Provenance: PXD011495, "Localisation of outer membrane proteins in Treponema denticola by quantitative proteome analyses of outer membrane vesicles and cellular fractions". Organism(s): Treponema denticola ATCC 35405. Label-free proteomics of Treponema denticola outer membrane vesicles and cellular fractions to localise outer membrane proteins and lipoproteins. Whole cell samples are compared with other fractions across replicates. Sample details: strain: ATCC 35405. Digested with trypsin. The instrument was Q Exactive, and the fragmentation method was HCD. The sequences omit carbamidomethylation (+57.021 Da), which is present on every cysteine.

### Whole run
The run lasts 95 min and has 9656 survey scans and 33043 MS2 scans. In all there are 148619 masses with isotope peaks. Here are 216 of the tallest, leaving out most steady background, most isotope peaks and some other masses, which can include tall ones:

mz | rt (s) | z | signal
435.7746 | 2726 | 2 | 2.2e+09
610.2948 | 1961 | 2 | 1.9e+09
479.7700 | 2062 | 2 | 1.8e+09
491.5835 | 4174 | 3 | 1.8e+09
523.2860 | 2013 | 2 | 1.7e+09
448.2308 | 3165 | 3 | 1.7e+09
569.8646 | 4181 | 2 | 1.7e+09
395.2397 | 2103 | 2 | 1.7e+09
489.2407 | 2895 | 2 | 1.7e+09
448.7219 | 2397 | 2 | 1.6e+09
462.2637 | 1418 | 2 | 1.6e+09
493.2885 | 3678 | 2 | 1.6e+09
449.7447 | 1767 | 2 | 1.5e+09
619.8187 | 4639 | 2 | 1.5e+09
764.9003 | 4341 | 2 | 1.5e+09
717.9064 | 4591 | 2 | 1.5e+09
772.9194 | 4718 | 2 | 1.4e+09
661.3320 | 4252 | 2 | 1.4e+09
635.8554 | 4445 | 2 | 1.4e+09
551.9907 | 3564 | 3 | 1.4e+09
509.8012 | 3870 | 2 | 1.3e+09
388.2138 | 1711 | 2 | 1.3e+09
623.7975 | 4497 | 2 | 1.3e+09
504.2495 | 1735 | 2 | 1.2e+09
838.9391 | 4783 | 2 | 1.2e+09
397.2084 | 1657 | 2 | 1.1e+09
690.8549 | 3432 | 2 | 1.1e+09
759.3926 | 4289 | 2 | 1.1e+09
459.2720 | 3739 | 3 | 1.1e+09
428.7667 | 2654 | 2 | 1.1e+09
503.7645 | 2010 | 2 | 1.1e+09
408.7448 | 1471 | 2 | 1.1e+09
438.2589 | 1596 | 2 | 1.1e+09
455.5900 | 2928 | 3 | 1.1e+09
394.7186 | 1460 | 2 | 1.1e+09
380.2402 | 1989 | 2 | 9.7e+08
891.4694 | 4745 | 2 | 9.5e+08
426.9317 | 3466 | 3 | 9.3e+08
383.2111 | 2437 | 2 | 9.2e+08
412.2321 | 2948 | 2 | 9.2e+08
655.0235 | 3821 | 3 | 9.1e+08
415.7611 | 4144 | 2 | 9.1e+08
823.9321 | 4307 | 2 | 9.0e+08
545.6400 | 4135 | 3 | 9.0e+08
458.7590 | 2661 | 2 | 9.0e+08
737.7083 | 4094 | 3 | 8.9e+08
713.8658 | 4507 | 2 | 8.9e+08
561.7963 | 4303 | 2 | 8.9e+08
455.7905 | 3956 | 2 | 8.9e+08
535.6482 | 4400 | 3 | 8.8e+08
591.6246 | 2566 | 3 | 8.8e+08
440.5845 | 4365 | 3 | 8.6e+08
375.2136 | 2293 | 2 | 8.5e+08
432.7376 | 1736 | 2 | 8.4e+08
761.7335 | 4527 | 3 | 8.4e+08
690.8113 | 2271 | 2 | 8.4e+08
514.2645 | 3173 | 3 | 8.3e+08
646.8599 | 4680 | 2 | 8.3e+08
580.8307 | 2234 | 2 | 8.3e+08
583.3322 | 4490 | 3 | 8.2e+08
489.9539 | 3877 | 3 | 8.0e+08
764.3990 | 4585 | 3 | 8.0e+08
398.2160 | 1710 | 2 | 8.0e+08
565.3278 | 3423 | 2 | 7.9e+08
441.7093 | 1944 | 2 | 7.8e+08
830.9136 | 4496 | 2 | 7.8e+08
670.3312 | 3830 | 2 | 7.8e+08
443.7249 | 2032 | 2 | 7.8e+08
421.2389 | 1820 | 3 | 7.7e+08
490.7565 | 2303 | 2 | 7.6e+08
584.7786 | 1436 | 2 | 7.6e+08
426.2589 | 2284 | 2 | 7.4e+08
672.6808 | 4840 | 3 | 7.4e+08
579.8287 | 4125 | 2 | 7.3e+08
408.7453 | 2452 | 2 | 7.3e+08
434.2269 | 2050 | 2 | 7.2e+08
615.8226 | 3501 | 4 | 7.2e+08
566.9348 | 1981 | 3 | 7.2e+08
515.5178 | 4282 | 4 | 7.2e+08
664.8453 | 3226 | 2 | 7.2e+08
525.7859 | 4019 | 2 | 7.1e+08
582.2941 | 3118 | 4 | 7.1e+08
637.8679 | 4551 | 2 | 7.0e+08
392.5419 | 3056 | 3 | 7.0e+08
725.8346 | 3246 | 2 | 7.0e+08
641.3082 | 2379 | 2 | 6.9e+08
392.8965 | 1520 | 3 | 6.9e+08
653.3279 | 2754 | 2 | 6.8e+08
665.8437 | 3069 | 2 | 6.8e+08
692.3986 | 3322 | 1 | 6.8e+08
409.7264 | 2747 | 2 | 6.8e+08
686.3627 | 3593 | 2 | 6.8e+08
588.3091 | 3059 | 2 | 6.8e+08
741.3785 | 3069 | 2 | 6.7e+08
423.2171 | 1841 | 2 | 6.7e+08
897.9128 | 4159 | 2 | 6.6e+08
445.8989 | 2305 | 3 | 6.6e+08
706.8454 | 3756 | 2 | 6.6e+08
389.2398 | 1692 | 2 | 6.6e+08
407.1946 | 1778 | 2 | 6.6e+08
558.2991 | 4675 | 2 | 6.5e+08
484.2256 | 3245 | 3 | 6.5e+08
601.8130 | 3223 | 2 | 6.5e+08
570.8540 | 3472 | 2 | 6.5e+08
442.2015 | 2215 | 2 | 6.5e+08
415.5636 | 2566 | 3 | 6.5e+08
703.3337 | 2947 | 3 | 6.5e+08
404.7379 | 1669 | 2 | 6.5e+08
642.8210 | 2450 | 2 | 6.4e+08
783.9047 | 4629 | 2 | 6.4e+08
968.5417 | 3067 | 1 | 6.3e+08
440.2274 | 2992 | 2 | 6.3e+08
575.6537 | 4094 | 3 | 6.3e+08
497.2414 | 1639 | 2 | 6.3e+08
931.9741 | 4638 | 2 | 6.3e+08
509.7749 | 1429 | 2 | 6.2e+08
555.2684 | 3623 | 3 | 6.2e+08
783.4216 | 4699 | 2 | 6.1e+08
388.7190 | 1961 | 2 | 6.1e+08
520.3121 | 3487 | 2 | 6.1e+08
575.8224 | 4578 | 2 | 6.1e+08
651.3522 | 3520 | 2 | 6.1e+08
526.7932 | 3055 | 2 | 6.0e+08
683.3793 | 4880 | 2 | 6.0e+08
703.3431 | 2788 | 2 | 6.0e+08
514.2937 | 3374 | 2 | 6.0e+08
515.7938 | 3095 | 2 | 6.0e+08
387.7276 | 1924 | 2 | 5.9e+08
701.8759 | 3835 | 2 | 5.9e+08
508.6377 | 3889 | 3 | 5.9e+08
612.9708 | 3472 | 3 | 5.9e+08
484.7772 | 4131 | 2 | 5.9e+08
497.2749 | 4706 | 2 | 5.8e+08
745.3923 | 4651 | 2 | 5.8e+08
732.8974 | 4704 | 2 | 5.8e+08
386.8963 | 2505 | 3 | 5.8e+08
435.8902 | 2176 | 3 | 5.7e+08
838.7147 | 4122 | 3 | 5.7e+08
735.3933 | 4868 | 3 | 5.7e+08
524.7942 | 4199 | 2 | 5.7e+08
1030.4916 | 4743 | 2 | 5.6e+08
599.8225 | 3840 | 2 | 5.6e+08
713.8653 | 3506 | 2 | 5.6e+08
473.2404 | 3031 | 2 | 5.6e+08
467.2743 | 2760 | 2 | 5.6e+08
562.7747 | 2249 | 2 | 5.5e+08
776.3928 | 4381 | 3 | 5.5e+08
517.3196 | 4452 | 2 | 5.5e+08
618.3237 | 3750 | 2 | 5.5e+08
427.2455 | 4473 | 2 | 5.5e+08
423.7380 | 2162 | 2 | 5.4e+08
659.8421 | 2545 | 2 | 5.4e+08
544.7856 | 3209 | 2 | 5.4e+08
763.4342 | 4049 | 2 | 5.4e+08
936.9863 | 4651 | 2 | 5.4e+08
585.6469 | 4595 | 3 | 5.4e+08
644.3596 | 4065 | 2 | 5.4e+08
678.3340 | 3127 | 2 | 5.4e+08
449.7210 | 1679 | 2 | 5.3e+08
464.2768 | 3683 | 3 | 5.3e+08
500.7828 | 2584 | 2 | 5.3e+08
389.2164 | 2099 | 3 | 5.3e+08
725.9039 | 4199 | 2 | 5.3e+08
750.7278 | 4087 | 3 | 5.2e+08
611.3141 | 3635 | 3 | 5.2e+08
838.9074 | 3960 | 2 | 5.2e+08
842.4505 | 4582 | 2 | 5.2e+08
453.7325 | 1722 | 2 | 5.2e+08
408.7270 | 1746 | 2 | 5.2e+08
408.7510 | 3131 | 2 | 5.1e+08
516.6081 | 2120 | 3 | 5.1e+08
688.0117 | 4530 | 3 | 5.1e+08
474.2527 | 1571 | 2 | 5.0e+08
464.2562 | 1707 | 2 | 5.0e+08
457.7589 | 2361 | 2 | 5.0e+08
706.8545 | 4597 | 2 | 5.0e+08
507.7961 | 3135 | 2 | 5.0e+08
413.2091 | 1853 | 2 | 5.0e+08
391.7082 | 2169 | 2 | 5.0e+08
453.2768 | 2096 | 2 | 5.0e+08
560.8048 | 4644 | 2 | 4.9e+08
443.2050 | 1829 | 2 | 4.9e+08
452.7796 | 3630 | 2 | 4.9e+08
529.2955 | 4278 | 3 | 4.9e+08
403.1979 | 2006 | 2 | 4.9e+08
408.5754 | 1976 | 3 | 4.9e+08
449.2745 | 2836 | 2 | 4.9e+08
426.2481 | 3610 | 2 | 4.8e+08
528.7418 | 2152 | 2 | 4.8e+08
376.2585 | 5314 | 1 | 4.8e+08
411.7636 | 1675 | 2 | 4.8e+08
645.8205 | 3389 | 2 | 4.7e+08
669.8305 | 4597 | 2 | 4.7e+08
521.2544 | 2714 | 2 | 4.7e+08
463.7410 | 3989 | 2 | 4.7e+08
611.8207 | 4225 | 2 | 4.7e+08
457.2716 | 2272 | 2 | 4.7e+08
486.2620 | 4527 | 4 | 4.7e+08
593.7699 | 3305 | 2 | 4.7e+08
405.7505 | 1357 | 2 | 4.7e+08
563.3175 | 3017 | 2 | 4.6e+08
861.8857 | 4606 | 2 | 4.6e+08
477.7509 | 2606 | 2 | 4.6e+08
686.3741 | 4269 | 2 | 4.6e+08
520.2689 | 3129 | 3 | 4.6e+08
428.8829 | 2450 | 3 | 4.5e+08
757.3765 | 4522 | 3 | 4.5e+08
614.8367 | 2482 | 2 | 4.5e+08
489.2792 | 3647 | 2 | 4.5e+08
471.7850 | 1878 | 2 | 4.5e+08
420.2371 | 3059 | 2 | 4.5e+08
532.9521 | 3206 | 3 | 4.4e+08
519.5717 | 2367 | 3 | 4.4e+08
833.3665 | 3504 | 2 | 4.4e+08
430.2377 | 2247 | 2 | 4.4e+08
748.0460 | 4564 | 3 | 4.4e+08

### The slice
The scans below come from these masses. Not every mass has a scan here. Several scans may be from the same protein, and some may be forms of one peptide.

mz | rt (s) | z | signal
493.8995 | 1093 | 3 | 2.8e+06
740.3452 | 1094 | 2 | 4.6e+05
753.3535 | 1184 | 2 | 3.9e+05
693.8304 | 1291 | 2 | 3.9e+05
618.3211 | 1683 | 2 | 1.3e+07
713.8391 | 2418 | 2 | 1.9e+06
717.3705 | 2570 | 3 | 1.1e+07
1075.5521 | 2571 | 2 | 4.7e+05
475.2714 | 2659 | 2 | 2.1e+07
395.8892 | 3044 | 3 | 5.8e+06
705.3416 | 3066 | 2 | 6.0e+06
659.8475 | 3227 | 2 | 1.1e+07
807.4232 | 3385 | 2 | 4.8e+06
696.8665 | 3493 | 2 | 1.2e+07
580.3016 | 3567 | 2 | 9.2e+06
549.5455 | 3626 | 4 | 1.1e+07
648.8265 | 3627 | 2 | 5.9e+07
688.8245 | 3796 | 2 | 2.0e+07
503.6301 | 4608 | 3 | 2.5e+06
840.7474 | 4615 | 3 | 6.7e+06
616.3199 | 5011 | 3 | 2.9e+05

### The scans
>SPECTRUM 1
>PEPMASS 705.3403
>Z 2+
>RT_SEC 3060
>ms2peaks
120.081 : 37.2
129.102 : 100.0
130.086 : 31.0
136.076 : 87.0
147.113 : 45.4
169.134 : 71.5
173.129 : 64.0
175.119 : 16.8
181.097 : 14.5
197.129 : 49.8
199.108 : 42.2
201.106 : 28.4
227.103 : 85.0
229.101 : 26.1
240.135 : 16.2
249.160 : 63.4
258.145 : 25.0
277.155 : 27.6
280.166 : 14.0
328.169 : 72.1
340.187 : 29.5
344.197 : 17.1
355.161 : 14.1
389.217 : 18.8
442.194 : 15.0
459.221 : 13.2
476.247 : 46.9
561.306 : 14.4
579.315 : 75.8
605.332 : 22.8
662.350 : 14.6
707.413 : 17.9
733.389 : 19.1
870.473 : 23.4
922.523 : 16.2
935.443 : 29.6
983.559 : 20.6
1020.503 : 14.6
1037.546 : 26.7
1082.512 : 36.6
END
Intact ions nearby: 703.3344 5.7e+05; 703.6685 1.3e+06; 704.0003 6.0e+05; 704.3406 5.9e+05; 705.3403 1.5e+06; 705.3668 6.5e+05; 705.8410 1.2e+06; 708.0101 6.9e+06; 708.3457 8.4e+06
Labelled peaks: y1 +K (147.113), y3 +NQ (389.217), y4 +S (476.247), y6 +SV (662.350), y7 +A (733.389), y9 +SD (935.443), y10 +F (1082.512), b2 +MP (229.101), b3 +V (328.169), y1-H2O (129.102), y1-NH3 (130.086), y2-NH3 (258.145), y4-NH3 (459.221), a2 (201.106), PVF internal (344.197), imm F (120.081)
Ranked matches:
1. MPVFSDASVSNQK (confidence 0.99)

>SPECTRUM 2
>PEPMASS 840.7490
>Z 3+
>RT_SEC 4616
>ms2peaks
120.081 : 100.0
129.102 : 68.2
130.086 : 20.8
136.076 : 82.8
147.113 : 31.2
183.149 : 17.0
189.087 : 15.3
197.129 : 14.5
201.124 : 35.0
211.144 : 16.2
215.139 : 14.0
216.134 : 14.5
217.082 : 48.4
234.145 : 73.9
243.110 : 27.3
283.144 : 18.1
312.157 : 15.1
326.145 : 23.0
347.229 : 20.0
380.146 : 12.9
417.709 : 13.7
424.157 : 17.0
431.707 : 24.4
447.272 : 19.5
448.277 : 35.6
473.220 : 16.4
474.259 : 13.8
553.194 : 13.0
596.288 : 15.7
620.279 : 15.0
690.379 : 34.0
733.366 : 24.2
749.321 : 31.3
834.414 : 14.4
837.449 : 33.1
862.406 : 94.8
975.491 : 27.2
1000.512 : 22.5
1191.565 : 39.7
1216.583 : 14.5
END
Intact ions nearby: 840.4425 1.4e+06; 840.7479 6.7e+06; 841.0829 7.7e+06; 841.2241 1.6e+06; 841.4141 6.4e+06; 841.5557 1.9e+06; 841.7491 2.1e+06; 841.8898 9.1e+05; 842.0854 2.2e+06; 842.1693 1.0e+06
Labelled peaks: y1 +K (147.113), y2 +S (234.145), y3 +I (347.229), y4 +T (448.277), y6 +NQ (690.379), y7 +F (837.449), y8 +Y (1000.512), y10 +SE (1216.583), b2 +LP (211.144), b4 +VH (447.272), b7 +GND (733.366), b8 +E (862.406), b8²⁺ (431.707), b9 +I (975.491), b11 +TD (1191.565), b11²⁺ (596.288), y1-H2O (129.102), y1-NH3 (130.086), y2-H2O (216.134), a2 (183.149), a8 (834.414), TD-CO internal (189.087), PV internal (197.129), LS internal (201.124), IT internal (215.139), TD internal (217.082), NQ internal (243.110), SEY internal (380.146), HGND internal (424.157), PVHGND internal (620.279), imm F (120.081), imm Y (136.076)
Ranked matches:
1. LPVHGNDEITDLSEYFNQTISK (confidence 0.99)

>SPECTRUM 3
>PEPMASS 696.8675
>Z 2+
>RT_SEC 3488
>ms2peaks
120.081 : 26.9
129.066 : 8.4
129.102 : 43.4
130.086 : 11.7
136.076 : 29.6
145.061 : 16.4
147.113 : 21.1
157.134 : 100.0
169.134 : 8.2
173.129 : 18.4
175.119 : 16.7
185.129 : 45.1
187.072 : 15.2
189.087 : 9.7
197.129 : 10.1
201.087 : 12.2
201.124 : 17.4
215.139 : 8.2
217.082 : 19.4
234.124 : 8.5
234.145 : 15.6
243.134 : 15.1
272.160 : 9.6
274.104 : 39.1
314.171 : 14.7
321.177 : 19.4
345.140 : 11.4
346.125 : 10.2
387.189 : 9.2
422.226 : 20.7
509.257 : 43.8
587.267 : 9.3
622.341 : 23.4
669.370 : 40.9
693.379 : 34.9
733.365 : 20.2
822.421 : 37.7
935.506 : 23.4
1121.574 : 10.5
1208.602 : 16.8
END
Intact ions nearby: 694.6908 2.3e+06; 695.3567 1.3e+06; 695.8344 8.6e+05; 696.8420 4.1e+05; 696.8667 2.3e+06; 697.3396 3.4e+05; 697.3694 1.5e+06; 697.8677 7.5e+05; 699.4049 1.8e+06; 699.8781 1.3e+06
Labelled peaks: y1 +K (147.113), y2 +S (234.145), y3 +S (321.177), y4 +T (422.226), y5 +S (509.257), y6 +L (622.341), y7 +A (693.379), y8 +E (822.421), y9 +I (935.506), y11 +GE (1121.574), y12 +S (1208.602), b2 +AL (185.129), b3 +S (272.160), y1-H2O (129.102), y1-NH3 (130.086), a2 (157.134), SG internal (145.061), LS-CO internal (173.129), GE internal (187.072), ST internal (189.087), EA internal (201.087), LS internal (201.124), EI-CO internal (215.139), EI internal (243.134), SGE internal (274.104), IEA internal (314.171), LSGE internal (387.189)
Ranked matches:
1. ALSGEIEALSTSSK (confidence 0.99)

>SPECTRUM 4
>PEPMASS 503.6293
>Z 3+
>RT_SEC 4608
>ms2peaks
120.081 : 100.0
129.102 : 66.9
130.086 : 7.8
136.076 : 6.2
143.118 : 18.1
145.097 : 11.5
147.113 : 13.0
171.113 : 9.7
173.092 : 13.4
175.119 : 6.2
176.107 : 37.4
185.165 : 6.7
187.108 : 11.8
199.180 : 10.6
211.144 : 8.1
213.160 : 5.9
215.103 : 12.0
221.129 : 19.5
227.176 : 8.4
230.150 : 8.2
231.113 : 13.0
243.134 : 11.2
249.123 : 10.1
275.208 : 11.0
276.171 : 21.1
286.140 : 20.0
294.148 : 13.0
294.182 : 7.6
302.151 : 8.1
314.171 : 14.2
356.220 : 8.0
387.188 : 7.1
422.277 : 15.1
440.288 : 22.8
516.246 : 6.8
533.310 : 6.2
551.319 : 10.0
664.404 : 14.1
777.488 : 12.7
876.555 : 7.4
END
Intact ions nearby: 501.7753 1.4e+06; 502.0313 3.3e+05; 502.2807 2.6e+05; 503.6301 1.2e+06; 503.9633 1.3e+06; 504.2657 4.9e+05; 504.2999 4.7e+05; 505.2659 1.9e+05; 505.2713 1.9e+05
Labelled peaks: y1 +K (147.113), y2 +K (275.208), y3 +F (422.277), y4 +E (551.319), y5 +I (664.404), y6 +I (777.488), y7 +V (876.555), b2 +FT (249.123), y1-H2O (129.102), y1-NH3 (130.086), y4-H2O (533.310), b2-H2O (231.113), b3-H2O (302.151), b5-H2O (516.246), a2 (221.129), AV-CO internal (143.118), TA-CO internal (145.097), AV internal (171.113), TA internal (173.092), VI-CO internal (185.165), VD-CO internal (187.108), II-CO internal (199.180), VI internal (213.160), VD internal (215.103), II internal (227.176), IE internal (243.134), FK internal (276.171), AVD internal (286.140), VDV internal (314.171), IIE internal (356.220), TAVD internal (387.188), imm F (120.081)
Ranked matches:
1. FTAVDVVIIEFKK (confidence 0.99)

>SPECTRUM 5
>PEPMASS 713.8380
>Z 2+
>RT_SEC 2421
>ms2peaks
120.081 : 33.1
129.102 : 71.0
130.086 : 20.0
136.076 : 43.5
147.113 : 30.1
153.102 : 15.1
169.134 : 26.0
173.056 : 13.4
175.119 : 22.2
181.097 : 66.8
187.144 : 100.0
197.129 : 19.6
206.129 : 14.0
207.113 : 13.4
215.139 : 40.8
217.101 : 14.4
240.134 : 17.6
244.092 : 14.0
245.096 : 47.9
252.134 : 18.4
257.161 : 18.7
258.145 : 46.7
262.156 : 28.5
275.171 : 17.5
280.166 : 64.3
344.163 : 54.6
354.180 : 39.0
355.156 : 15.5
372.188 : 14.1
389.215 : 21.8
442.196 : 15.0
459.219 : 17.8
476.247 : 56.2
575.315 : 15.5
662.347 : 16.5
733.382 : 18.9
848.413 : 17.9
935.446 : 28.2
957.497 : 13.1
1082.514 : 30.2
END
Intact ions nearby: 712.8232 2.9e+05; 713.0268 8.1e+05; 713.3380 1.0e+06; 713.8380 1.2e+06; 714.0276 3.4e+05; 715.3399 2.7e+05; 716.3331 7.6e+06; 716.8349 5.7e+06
Labelled peaks: y1 +K (147.113), y2 +Q (275.171), y3 +N (389.215), y4 +S (476.247), y5 +V (575.315), y6 +S (662.347), y7 +A (733.382), y8 +D (848.413), y9 +S (935.446), y10 +F (1082.514), b2 +M(ox)P (245.096), b3 +V (344.163), y1-H2O (129.102), y1-NH3 (130.086), y2-H2O (257.161), y2-NH3 (258.145), y3-NH3 (372.188), y4-NH3 (459.219), b2-CH4SO (181.097), b3-CH4SO (280.166), a2 (217.101), PV-CO internal (169.134), PV internal (197.129), imm F (120.081)
Ranked matches:
1. M(ox)PVFSDASVSNQK picked at isotope +1 (confidence 0.98)

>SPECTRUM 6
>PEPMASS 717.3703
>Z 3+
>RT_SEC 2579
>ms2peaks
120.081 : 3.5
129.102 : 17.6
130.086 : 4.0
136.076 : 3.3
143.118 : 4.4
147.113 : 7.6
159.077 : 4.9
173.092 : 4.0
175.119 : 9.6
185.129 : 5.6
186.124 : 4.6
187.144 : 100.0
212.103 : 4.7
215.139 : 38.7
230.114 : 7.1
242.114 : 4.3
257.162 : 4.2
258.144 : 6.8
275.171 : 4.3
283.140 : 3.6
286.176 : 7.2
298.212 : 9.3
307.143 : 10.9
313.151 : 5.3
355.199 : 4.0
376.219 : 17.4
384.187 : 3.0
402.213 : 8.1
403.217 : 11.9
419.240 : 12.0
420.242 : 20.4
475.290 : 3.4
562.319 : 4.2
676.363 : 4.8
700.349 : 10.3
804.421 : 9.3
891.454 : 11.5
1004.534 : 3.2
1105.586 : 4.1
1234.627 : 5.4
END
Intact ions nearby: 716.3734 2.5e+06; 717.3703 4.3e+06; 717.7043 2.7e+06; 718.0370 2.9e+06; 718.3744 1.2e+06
Labelled peaks: y1 +K (147.113), y2 +Q (275.171), y3 +T (376.219), y4 +V (475.290), y5 +S (562.319), y6 +N (676.363), y8 +GA (804.421), y9 +S (891.454), y10 +L (1004.534), y11 +T (1105.586), y12 +E (1234.627), b2 +TL (215.139), b3 +A (286.176), y1-H2O (129.102), y1-NH3 (130.086), y2-H2O (257.162), y2-NH3 (258.144), b4-H2O (355.199), a2 (187.144), AS internal (159.077), AT internal (173.092), LA internal (185.129), GK internal (186.124), TQ-H2O internal (212.103), TQ internal (230.114)
Ranked matches:
1. TLASATADGKETLSGANSVTQK (confidence 0.99)

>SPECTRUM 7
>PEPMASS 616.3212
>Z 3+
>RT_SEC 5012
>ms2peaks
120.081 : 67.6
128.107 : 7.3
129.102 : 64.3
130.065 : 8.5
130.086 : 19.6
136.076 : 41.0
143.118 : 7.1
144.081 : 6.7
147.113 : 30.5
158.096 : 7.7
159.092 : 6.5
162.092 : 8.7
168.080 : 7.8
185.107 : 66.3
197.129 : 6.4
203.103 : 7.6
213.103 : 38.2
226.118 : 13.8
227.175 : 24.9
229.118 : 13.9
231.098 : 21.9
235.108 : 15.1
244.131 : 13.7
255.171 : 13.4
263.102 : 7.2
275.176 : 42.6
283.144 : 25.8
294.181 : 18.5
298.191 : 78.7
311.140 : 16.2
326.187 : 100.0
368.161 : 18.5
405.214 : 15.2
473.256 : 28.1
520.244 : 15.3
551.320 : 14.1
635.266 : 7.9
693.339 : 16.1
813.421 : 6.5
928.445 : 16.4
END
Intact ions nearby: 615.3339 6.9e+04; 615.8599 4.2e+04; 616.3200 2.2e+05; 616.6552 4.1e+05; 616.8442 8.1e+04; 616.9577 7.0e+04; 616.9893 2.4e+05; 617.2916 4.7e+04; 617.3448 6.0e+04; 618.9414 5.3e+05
Labelled peaks: y1 +K (147.113), y2 +F (294.181), y4 +KE (551.320), y6 +FD (813.421), y7 +D (928.445), b2 +(+26)-IW (326.187), b3 +F (473.256), b5 +YG (693.339), y1-H2O (129.102), y1-NH3 (130.086), y3-H2O (405.214), a2 (298.191), II internal (227.175), ID internal (229.118), DF-CO internal (235.108), DK internal (244.131), DF internal (263.102), FY-CO internal (283.144), FY internal (311.140), FYG internal (368.161), FDKE internal (520.244), imm F (120.081), imm Y (136.076), imm W (159.092)
Ranked matches:
1. (+26)-IWFYGIIDFDKEFK (confidence 0.90)

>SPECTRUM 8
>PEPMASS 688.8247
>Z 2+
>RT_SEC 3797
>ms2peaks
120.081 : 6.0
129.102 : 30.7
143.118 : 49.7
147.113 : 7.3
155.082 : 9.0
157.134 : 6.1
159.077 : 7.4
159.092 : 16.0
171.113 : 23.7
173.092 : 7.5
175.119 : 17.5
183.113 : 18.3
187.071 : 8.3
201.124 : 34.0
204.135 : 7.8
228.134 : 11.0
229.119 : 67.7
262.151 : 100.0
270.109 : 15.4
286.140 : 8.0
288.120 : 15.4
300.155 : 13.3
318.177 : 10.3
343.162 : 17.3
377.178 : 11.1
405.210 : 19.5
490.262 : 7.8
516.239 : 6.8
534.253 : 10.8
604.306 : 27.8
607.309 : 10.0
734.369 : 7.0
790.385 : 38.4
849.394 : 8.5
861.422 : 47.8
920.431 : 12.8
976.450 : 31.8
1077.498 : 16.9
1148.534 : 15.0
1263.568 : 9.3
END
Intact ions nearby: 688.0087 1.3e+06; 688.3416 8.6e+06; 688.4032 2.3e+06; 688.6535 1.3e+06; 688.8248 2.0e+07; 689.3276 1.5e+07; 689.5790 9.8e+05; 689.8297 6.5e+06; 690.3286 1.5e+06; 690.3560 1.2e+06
Labelled peaks: y1 +K (147.113), b3 +DGL (286.140), b5 +TF (534.253), b7 +IS (734.369), b9 +GE (920.431), y1-H2O (129.102), b5-H2O (516.239), imm F (120.081)
Ranked matches:
1. DGLTFISGEM(ox)YK (confidence 0.50)
2. DLGTFISGEM(ox)YK (confidence 0.15)
Two adjacent residues could be the other way round.

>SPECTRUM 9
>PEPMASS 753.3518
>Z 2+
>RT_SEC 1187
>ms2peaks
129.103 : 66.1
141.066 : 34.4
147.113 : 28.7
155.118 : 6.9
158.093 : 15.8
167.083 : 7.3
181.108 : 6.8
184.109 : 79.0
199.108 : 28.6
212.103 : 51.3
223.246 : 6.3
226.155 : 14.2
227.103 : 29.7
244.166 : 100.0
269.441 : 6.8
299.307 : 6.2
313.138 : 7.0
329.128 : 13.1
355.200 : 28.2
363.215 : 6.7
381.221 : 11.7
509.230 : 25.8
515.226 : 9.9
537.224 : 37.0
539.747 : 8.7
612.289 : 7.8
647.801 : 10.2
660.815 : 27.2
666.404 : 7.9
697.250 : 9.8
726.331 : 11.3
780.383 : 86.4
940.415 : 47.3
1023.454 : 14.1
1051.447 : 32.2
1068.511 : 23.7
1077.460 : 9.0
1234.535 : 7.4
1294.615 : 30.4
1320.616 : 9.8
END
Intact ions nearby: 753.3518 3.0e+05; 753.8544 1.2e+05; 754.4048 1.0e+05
Labelled peaks: y1 +K (147.113), y2 +P (244.166), y3 +H (381.221), y5 +CA (612.289), y7 +PA (780.383), y8 +C (940.415), y9 +K (1068.511), y11 +PE (1294.615), y11²⁺ (647.801), b1 +(+26)-N (141.066), b2 +A (212.103), b6 (726.331), y1-H2O (129.103), y2-H2O (226.155), y3-H2O (363.215), a2 (184.109), PE-CO internal (199.108), PE internal (227.103), CPA internal (329.128), PEK internal (355.200), PEKC internal (515.226), PACAH internal (537.224)
Ranked matches:
1. (+26)-NAPEKCPACAHPK (confidence 0.85)

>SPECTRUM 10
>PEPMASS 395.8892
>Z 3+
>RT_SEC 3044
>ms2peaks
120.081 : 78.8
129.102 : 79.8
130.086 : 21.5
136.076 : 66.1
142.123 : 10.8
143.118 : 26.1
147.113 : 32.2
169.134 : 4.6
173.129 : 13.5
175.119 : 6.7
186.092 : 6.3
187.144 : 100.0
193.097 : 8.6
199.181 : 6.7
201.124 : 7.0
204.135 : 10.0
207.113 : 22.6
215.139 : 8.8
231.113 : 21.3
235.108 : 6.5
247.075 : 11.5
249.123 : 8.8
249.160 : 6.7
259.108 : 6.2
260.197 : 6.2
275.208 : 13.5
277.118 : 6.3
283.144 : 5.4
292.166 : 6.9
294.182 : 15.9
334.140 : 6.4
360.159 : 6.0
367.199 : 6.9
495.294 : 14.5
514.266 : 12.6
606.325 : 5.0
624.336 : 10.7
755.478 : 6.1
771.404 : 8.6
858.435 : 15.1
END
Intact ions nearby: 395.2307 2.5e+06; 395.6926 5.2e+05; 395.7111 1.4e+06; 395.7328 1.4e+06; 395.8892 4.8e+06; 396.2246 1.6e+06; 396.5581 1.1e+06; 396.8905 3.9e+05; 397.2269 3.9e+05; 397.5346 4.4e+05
Labelled peaks: y1 +K (147.113), y2 +K (275.208), y4 +GY (495.294), y5 +E (624.336), y6 +F (771.404), y7 +S (858.435), b2 +TI (215.139), y1-H2O (129.102), y1-NH3 (130.086), y5-H2O (606.325), a2 (187.144), LS-CO internal (173.129), LS internal (201.124), SF-CO internal (207.113), SF internal (235.108), FE-CO internal (249.123), FE-H2O internal (259.108), FE internal (277.118), YK internal (292.166), FEG internal (334.140), imm F (120.081), imm Y (136.076)
Ranked matches:
1. TILSFEGYKK (confidence 0.99)

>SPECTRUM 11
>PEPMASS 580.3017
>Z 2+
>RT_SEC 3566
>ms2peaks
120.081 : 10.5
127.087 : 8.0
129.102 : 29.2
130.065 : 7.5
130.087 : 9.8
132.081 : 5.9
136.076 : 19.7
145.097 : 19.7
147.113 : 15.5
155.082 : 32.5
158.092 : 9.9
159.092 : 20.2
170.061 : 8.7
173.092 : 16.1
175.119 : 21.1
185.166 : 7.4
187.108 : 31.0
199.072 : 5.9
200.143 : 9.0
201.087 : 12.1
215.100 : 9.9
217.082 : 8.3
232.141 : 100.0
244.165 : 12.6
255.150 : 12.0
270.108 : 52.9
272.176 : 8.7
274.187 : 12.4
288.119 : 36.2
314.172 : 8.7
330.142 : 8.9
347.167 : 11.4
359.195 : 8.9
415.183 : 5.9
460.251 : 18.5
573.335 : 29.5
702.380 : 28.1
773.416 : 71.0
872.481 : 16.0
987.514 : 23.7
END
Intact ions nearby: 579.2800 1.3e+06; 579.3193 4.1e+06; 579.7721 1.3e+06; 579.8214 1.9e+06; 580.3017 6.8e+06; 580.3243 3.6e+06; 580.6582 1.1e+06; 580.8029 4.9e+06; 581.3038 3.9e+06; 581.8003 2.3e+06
Labelled peaks: y1 +R (175.119), y2 +G (232.141), y3 +D (347.167), y4 +I (460.251), y5 +I (573.335), y6 +E (702.380), y7 +A (773.416), y8 +V (872.481), y9 +D (987.514), b2 +AT (173.092), b3 +D (288.119), y1-NH3 (158.092), y3-NH3 (330.142), b2-H2O (155.082), b3-H2O (270.108), a2 (145.097), TD-H2O internal (199.072), AE internal (201.087), TD internal (217.082), AEI internal (314.172), DVAE internal (415.183)
Ranked matches:
1. ATDVAEIIDGR (confidence 0.99)

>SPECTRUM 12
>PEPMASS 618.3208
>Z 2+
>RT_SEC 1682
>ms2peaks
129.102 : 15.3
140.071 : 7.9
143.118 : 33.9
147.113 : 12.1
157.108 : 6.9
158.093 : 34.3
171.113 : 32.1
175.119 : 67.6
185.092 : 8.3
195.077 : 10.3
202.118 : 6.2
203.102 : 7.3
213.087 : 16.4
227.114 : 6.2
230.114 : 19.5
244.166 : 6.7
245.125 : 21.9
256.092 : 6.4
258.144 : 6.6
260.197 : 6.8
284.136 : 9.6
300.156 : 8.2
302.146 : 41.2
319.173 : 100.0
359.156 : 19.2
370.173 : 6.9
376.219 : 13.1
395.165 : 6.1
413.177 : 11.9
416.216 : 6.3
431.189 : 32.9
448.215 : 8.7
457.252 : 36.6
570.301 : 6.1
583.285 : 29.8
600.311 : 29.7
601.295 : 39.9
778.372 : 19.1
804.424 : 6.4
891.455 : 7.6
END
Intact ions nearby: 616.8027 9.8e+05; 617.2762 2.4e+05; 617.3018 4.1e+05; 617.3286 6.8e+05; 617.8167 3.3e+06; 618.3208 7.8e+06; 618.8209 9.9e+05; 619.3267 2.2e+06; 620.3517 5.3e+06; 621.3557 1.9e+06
Labelled peaks: y1 +K (147.113), y3 +TQ (376.219), y8 (804.424), y9 +S (891.455), y1-H2O (129.102), y2-NH3 (258.144), b2-H2O (213.087), a2 (203.102)
Ranked matches:
1. ETLSGANSVTQK picked at isotope +1 (confidence 0.85)

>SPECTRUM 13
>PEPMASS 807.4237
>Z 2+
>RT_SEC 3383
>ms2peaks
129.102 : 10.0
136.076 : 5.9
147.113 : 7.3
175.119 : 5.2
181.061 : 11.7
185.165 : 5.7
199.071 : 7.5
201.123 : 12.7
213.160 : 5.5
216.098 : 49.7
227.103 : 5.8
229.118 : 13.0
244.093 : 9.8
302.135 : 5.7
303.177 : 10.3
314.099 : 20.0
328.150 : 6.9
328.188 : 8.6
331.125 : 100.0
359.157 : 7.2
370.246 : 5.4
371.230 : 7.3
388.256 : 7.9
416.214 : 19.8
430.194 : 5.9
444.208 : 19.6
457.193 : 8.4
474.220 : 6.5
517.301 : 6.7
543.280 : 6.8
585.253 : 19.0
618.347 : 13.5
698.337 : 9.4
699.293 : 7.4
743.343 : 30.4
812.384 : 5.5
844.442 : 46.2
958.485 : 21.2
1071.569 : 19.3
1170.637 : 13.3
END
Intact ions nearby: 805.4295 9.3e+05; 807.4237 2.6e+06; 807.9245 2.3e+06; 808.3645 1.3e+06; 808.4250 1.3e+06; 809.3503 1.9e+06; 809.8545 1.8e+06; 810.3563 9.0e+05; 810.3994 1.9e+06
Labelled peaks: y1 +K (147.113), y3 +QI (388.256), y4 +E (517.301), y5 +T (618.347), y7 +PE (844.442), y8 +N (958.485), y9 +I (1071.569), y10 +V (1170.637), b2 +SQ (216.098), b3 +D (331.125), b4 +I (444.208), b5 +V (543.280), y1-H2O (129.102), y3-H2O (370.246), y3-NH3 (371.230), b2-NH3 (199.071), b3-NH3 (314.099), a4 (416.214), IV-CO internal (185.165), DI-CO internal (201.123), IV internal (213.160), PE internal (227.103), DI internal (229.118), QD internal (244.093), PET internal (328.150), DIV internal (328.188), TEQ internal (359.157), PETE internal (457.193), PETEQ internal (585.253), PETEQI internal (698.337)
Ranked matches:
1. SQDIVINPETEQIK (confidence 0.99)

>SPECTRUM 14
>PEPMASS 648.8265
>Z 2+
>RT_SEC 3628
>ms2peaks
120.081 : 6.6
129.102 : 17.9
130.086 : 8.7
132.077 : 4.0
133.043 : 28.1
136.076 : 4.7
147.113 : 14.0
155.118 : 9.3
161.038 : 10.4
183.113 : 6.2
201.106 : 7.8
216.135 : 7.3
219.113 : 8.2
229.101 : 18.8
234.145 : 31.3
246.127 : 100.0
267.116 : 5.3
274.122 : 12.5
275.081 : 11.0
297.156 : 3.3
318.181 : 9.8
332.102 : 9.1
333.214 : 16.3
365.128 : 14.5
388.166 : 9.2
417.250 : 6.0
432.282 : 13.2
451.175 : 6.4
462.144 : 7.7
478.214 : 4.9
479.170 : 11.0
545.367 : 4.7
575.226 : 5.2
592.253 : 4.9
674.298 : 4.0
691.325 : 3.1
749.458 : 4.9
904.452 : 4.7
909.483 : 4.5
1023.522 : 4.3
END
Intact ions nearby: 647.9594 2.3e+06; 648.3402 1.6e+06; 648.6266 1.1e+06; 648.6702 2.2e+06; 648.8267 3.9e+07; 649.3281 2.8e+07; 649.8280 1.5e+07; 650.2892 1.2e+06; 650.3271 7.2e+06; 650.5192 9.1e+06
Labelled peaks: y1 +K (147.113), y2 +S (234.145), y3 +V (333.214), y4 +V (432.282), y5 +I (545.367), y7 +GF (749.458), y8 +C (909.483), y9 +N (1023.522), b2 +CL (274.122), b3 +N (388.166), y1-H2O (129.102), y1-NH3 (130.086), y2-H2O (216.135), a1 (133.043), a2 (246.127), NC internal (275.081), GFI internal (318.181), NCG internal (332.102), CGF internal (365.128), GFIV internal (417.250), CGFI internal (478.214), NCGF internal (479.170), imm F (120.081)
Ranked matches:
1. CLNCGFIVVSK (confidence 0.99)

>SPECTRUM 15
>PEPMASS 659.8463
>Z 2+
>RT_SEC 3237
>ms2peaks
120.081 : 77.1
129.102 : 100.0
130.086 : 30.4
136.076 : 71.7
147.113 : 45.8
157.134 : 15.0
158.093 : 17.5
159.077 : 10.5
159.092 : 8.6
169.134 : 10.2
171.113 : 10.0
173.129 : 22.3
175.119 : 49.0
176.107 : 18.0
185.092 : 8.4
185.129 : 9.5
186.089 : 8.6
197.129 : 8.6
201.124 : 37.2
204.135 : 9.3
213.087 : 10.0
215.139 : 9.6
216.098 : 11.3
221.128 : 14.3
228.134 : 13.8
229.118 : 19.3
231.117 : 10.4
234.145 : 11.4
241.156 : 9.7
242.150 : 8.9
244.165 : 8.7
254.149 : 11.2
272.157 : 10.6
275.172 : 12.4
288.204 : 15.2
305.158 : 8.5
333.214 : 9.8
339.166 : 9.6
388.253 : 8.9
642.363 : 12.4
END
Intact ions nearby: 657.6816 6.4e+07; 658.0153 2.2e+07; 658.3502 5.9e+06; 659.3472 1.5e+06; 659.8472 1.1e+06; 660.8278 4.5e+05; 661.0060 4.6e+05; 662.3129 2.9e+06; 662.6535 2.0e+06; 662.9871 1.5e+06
Labelled peaks: y1 +K (147.113), y2 +S (234.145), y3 +V (333.214), b2 +AS (159.077), y1-H2O (129.102), y1-NH3 (130.086), b3-H2O (254.149), a3 (244.165)
Ranked matches:
1. ASIQNLTEEVSK (confidence 0.90)

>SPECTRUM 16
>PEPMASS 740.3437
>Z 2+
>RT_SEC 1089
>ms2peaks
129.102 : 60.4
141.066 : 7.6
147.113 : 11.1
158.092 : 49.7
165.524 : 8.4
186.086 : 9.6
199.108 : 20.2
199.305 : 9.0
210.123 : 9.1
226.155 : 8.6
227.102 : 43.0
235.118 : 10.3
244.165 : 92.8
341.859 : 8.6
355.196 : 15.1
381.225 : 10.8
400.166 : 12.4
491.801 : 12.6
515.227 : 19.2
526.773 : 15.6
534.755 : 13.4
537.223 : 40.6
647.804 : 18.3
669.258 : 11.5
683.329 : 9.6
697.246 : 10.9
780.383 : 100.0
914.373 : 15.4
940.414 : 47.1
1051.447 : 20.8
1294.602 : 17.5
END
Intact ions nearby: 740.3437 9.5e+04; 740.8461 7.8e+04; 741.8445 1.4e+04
Against scan 9, this peptide measures about 26.02 Da lighter. Shared peaks include scan 9's y1, y2, y3, y7, y8, y11 and y11²⁺. Shifted by that mass: scan 9's b2 to 186.086.
Labelled peaks: y1 +K (147.113), y2 +P (244.165), y3 +H (381.225), y6 +ACA (683.329), y7 +P (780.383), y8 +C (940.414), y9²⁺ +K (534.755), y11 +PE (1294.602), y11²⁺ (647.804), b2 +NA (186.086), y1-H2O (129.102), y2-H2O (226.155), a2 (158.092), PE-CO internal (199.108), PE internal (227.102), HP internal (235.118), PEK internal (355.196), PACA internal (400.166), PEKC internal (515.227), PACAH internal (537.223)
Ranked matches:
1. NAPEKCPACAHPK (confidence 0.99)

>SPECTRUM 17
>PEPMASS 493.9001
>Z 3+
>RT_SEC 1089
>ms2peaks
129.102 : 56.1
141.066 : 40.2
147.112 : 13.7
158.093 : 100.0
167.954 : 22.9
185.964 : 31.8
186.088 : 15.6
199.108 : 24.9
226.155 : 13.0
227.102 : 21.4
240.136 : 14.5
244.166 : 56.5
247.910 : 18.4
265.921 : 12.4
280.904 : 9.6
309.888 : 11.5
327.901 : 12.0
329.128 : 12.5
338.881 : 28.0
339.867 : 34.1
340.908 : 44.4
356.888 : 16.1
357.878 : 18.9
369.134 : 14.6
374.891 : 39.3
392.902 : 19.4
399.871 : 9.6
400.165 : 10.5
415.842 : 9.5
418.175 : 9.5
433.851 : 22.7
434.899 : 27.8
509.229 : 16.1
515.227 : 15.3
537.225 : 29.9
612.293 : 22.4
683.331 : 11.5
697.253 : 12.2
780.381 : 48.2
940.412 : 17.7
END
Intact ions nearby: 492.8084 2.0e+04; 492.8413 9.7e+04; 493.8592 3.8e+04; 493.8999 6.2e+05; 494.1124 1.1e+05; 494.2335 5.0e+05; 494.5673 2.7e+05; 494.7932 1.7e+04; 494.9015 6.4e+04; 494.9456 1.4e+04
Same neutral mass as scan 16, in a different charge state and at about the same time. The peaks in common include that scan's b2, y1, y2, y6, y7 and y8.
Labelled peaks: y1 +K (147.112), y2 +P (244.166), y5 +CAH (612.293), y6 +A (683.331), y7 +P (780.381), y8 +C (940.412), b2 +NA (186.088), y1-H2O (129.102), y2-H2O (226.155), a2 (158.093), CPA internal (329.128), CAH internal (369.134), PACA internal (400.165), EKC internal (418.175), PEKC internal (515.227), PACAH internal (537.225)
Ranked matches:
1. NAPEKCPACAHPK (confidence 0.99)

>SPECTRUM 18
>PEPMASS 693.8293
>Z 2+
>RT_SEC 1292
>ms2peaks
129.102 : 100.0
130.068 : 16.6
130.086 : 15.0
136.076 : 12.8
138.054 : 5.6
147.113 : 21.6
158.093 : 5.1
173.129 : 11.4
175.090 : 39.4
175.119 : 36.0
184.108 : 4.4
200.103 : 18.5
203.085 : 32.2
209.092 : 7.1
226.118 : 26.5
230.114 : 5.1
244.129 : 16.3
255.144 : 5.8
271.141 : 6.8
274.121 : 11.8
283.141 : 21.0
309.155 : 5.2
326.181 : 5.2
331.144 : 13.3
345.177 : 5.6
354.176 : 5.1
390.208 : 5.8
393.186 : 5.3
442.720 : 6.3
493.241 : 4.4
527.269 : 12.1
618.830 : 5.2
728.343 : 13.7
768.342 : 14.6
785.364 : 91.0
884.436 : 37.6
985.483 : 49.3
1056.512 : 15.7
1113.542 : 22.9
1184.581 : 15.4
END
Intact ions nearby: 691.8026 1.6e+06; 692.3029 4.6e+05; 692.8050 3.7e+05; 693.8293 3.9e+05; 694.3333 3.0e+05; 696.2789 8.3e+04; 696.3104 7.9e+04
Labelled peaks: no assignments
Ranked matches: no confident match

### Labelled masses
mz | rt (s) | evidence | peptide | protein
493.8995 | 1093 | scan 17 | NAPEKCPACAHPK | Rubrerythrin (Q73QK9)
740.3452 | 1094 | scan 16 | NAPEKCPACAHPK | Rubrerythrin (Q73QK9)
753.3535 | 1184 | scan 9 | (+26)-NAPEKCPACAHPK | Rubrerythrin (Q73QK9)
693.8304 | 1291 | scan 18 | unassigned | -
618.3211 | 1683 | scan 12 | ETLSGANSVTQK picked at isotope +1 | Methyl-accepting chemotaxis protein (Q73RB3)
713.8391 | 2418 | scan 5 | M(ox)PVFSDASVSNQK picked at isotope +1 | Methyl-accepting chemotaxis protein (Q73RB3)
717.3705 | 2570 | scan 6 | TLASATADGKETLSGANSVTQK | Methyl-accepting chemotaxis protein (Q73RB3)
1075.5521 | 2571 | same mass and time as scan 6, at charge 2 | TLASATADGKETLSGANSVTQK | Methyl-accepting chemotaxis protein (Q73RB3)
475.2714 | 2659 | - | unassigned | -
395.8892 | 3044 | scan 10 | TILSFEGYKK | ATPase family protein (Q73R62)
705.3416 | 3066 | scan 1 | MPVFSDASVSNQK | Methyl-accepting chemotaxis protein (Q73RB3)
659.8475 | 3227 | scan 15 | ASIQNLTEEVSK | Methyl-accepting chemotaxis protein (Q73RB3)
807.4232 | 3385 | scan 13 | SQDIVINPETEQIK | ATPase family protein (Q73R62)
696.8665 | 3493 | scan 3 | ALSGEIEALSTSSK | Methyl-accepting chemotaxis protein (Q73RB3)
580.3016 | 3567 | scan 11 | ATDVAEIIDGR | Methyl-accepting chemotaxis protein (Q73RB3)
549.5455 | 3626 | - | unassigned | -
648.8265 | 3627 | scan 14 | CLNCGFIVVSK | Rubrerythrin (Q73QK9)
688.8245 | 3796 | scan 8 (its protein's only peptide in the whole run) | DGLTFISGEM(ox)YK (only a guess) | N-acetylmuramoyl-L-alanine amidase (Q73LZ8), if the peptide is right (rests on one peptide)
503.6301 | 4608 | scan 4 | FTAVDVVIIEFKK | ATPase family protein (Q73R62)
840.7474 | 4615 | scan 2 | LPVHGNDEITDLSEYFNQTISK | Methyl-accepting chemotaxis protein (Q73RB3)
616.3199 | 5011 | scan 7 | (+26)-IWFYGIIDFDKEFK | ATPase family protein (Q73R62)

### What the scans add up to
- Scans 1, 2, 3, 5, 6, 11, 12 and 15: 7 peptides of Methyl-accepting chemotaxis protein (TDE_0178, Q73RB3). These scans cover residues 50-60, 74-86, 336-357, 469-490, 560-573 and 682-693 of its 696 residues.
- Scans 4, 7, 10 and 13: 4 peptides of ATPase family protein (TDE_0229, Q73R62). These scans cover residues 131-140, 492-504, 537-550 and 571-584 of its 626 residues.
- Scans 9, 14, 16 and 17: 2 peptides of Rubrerythrin (TDE_0434, Q73QK9). These scans cover residues 158-181 of its 191 residues.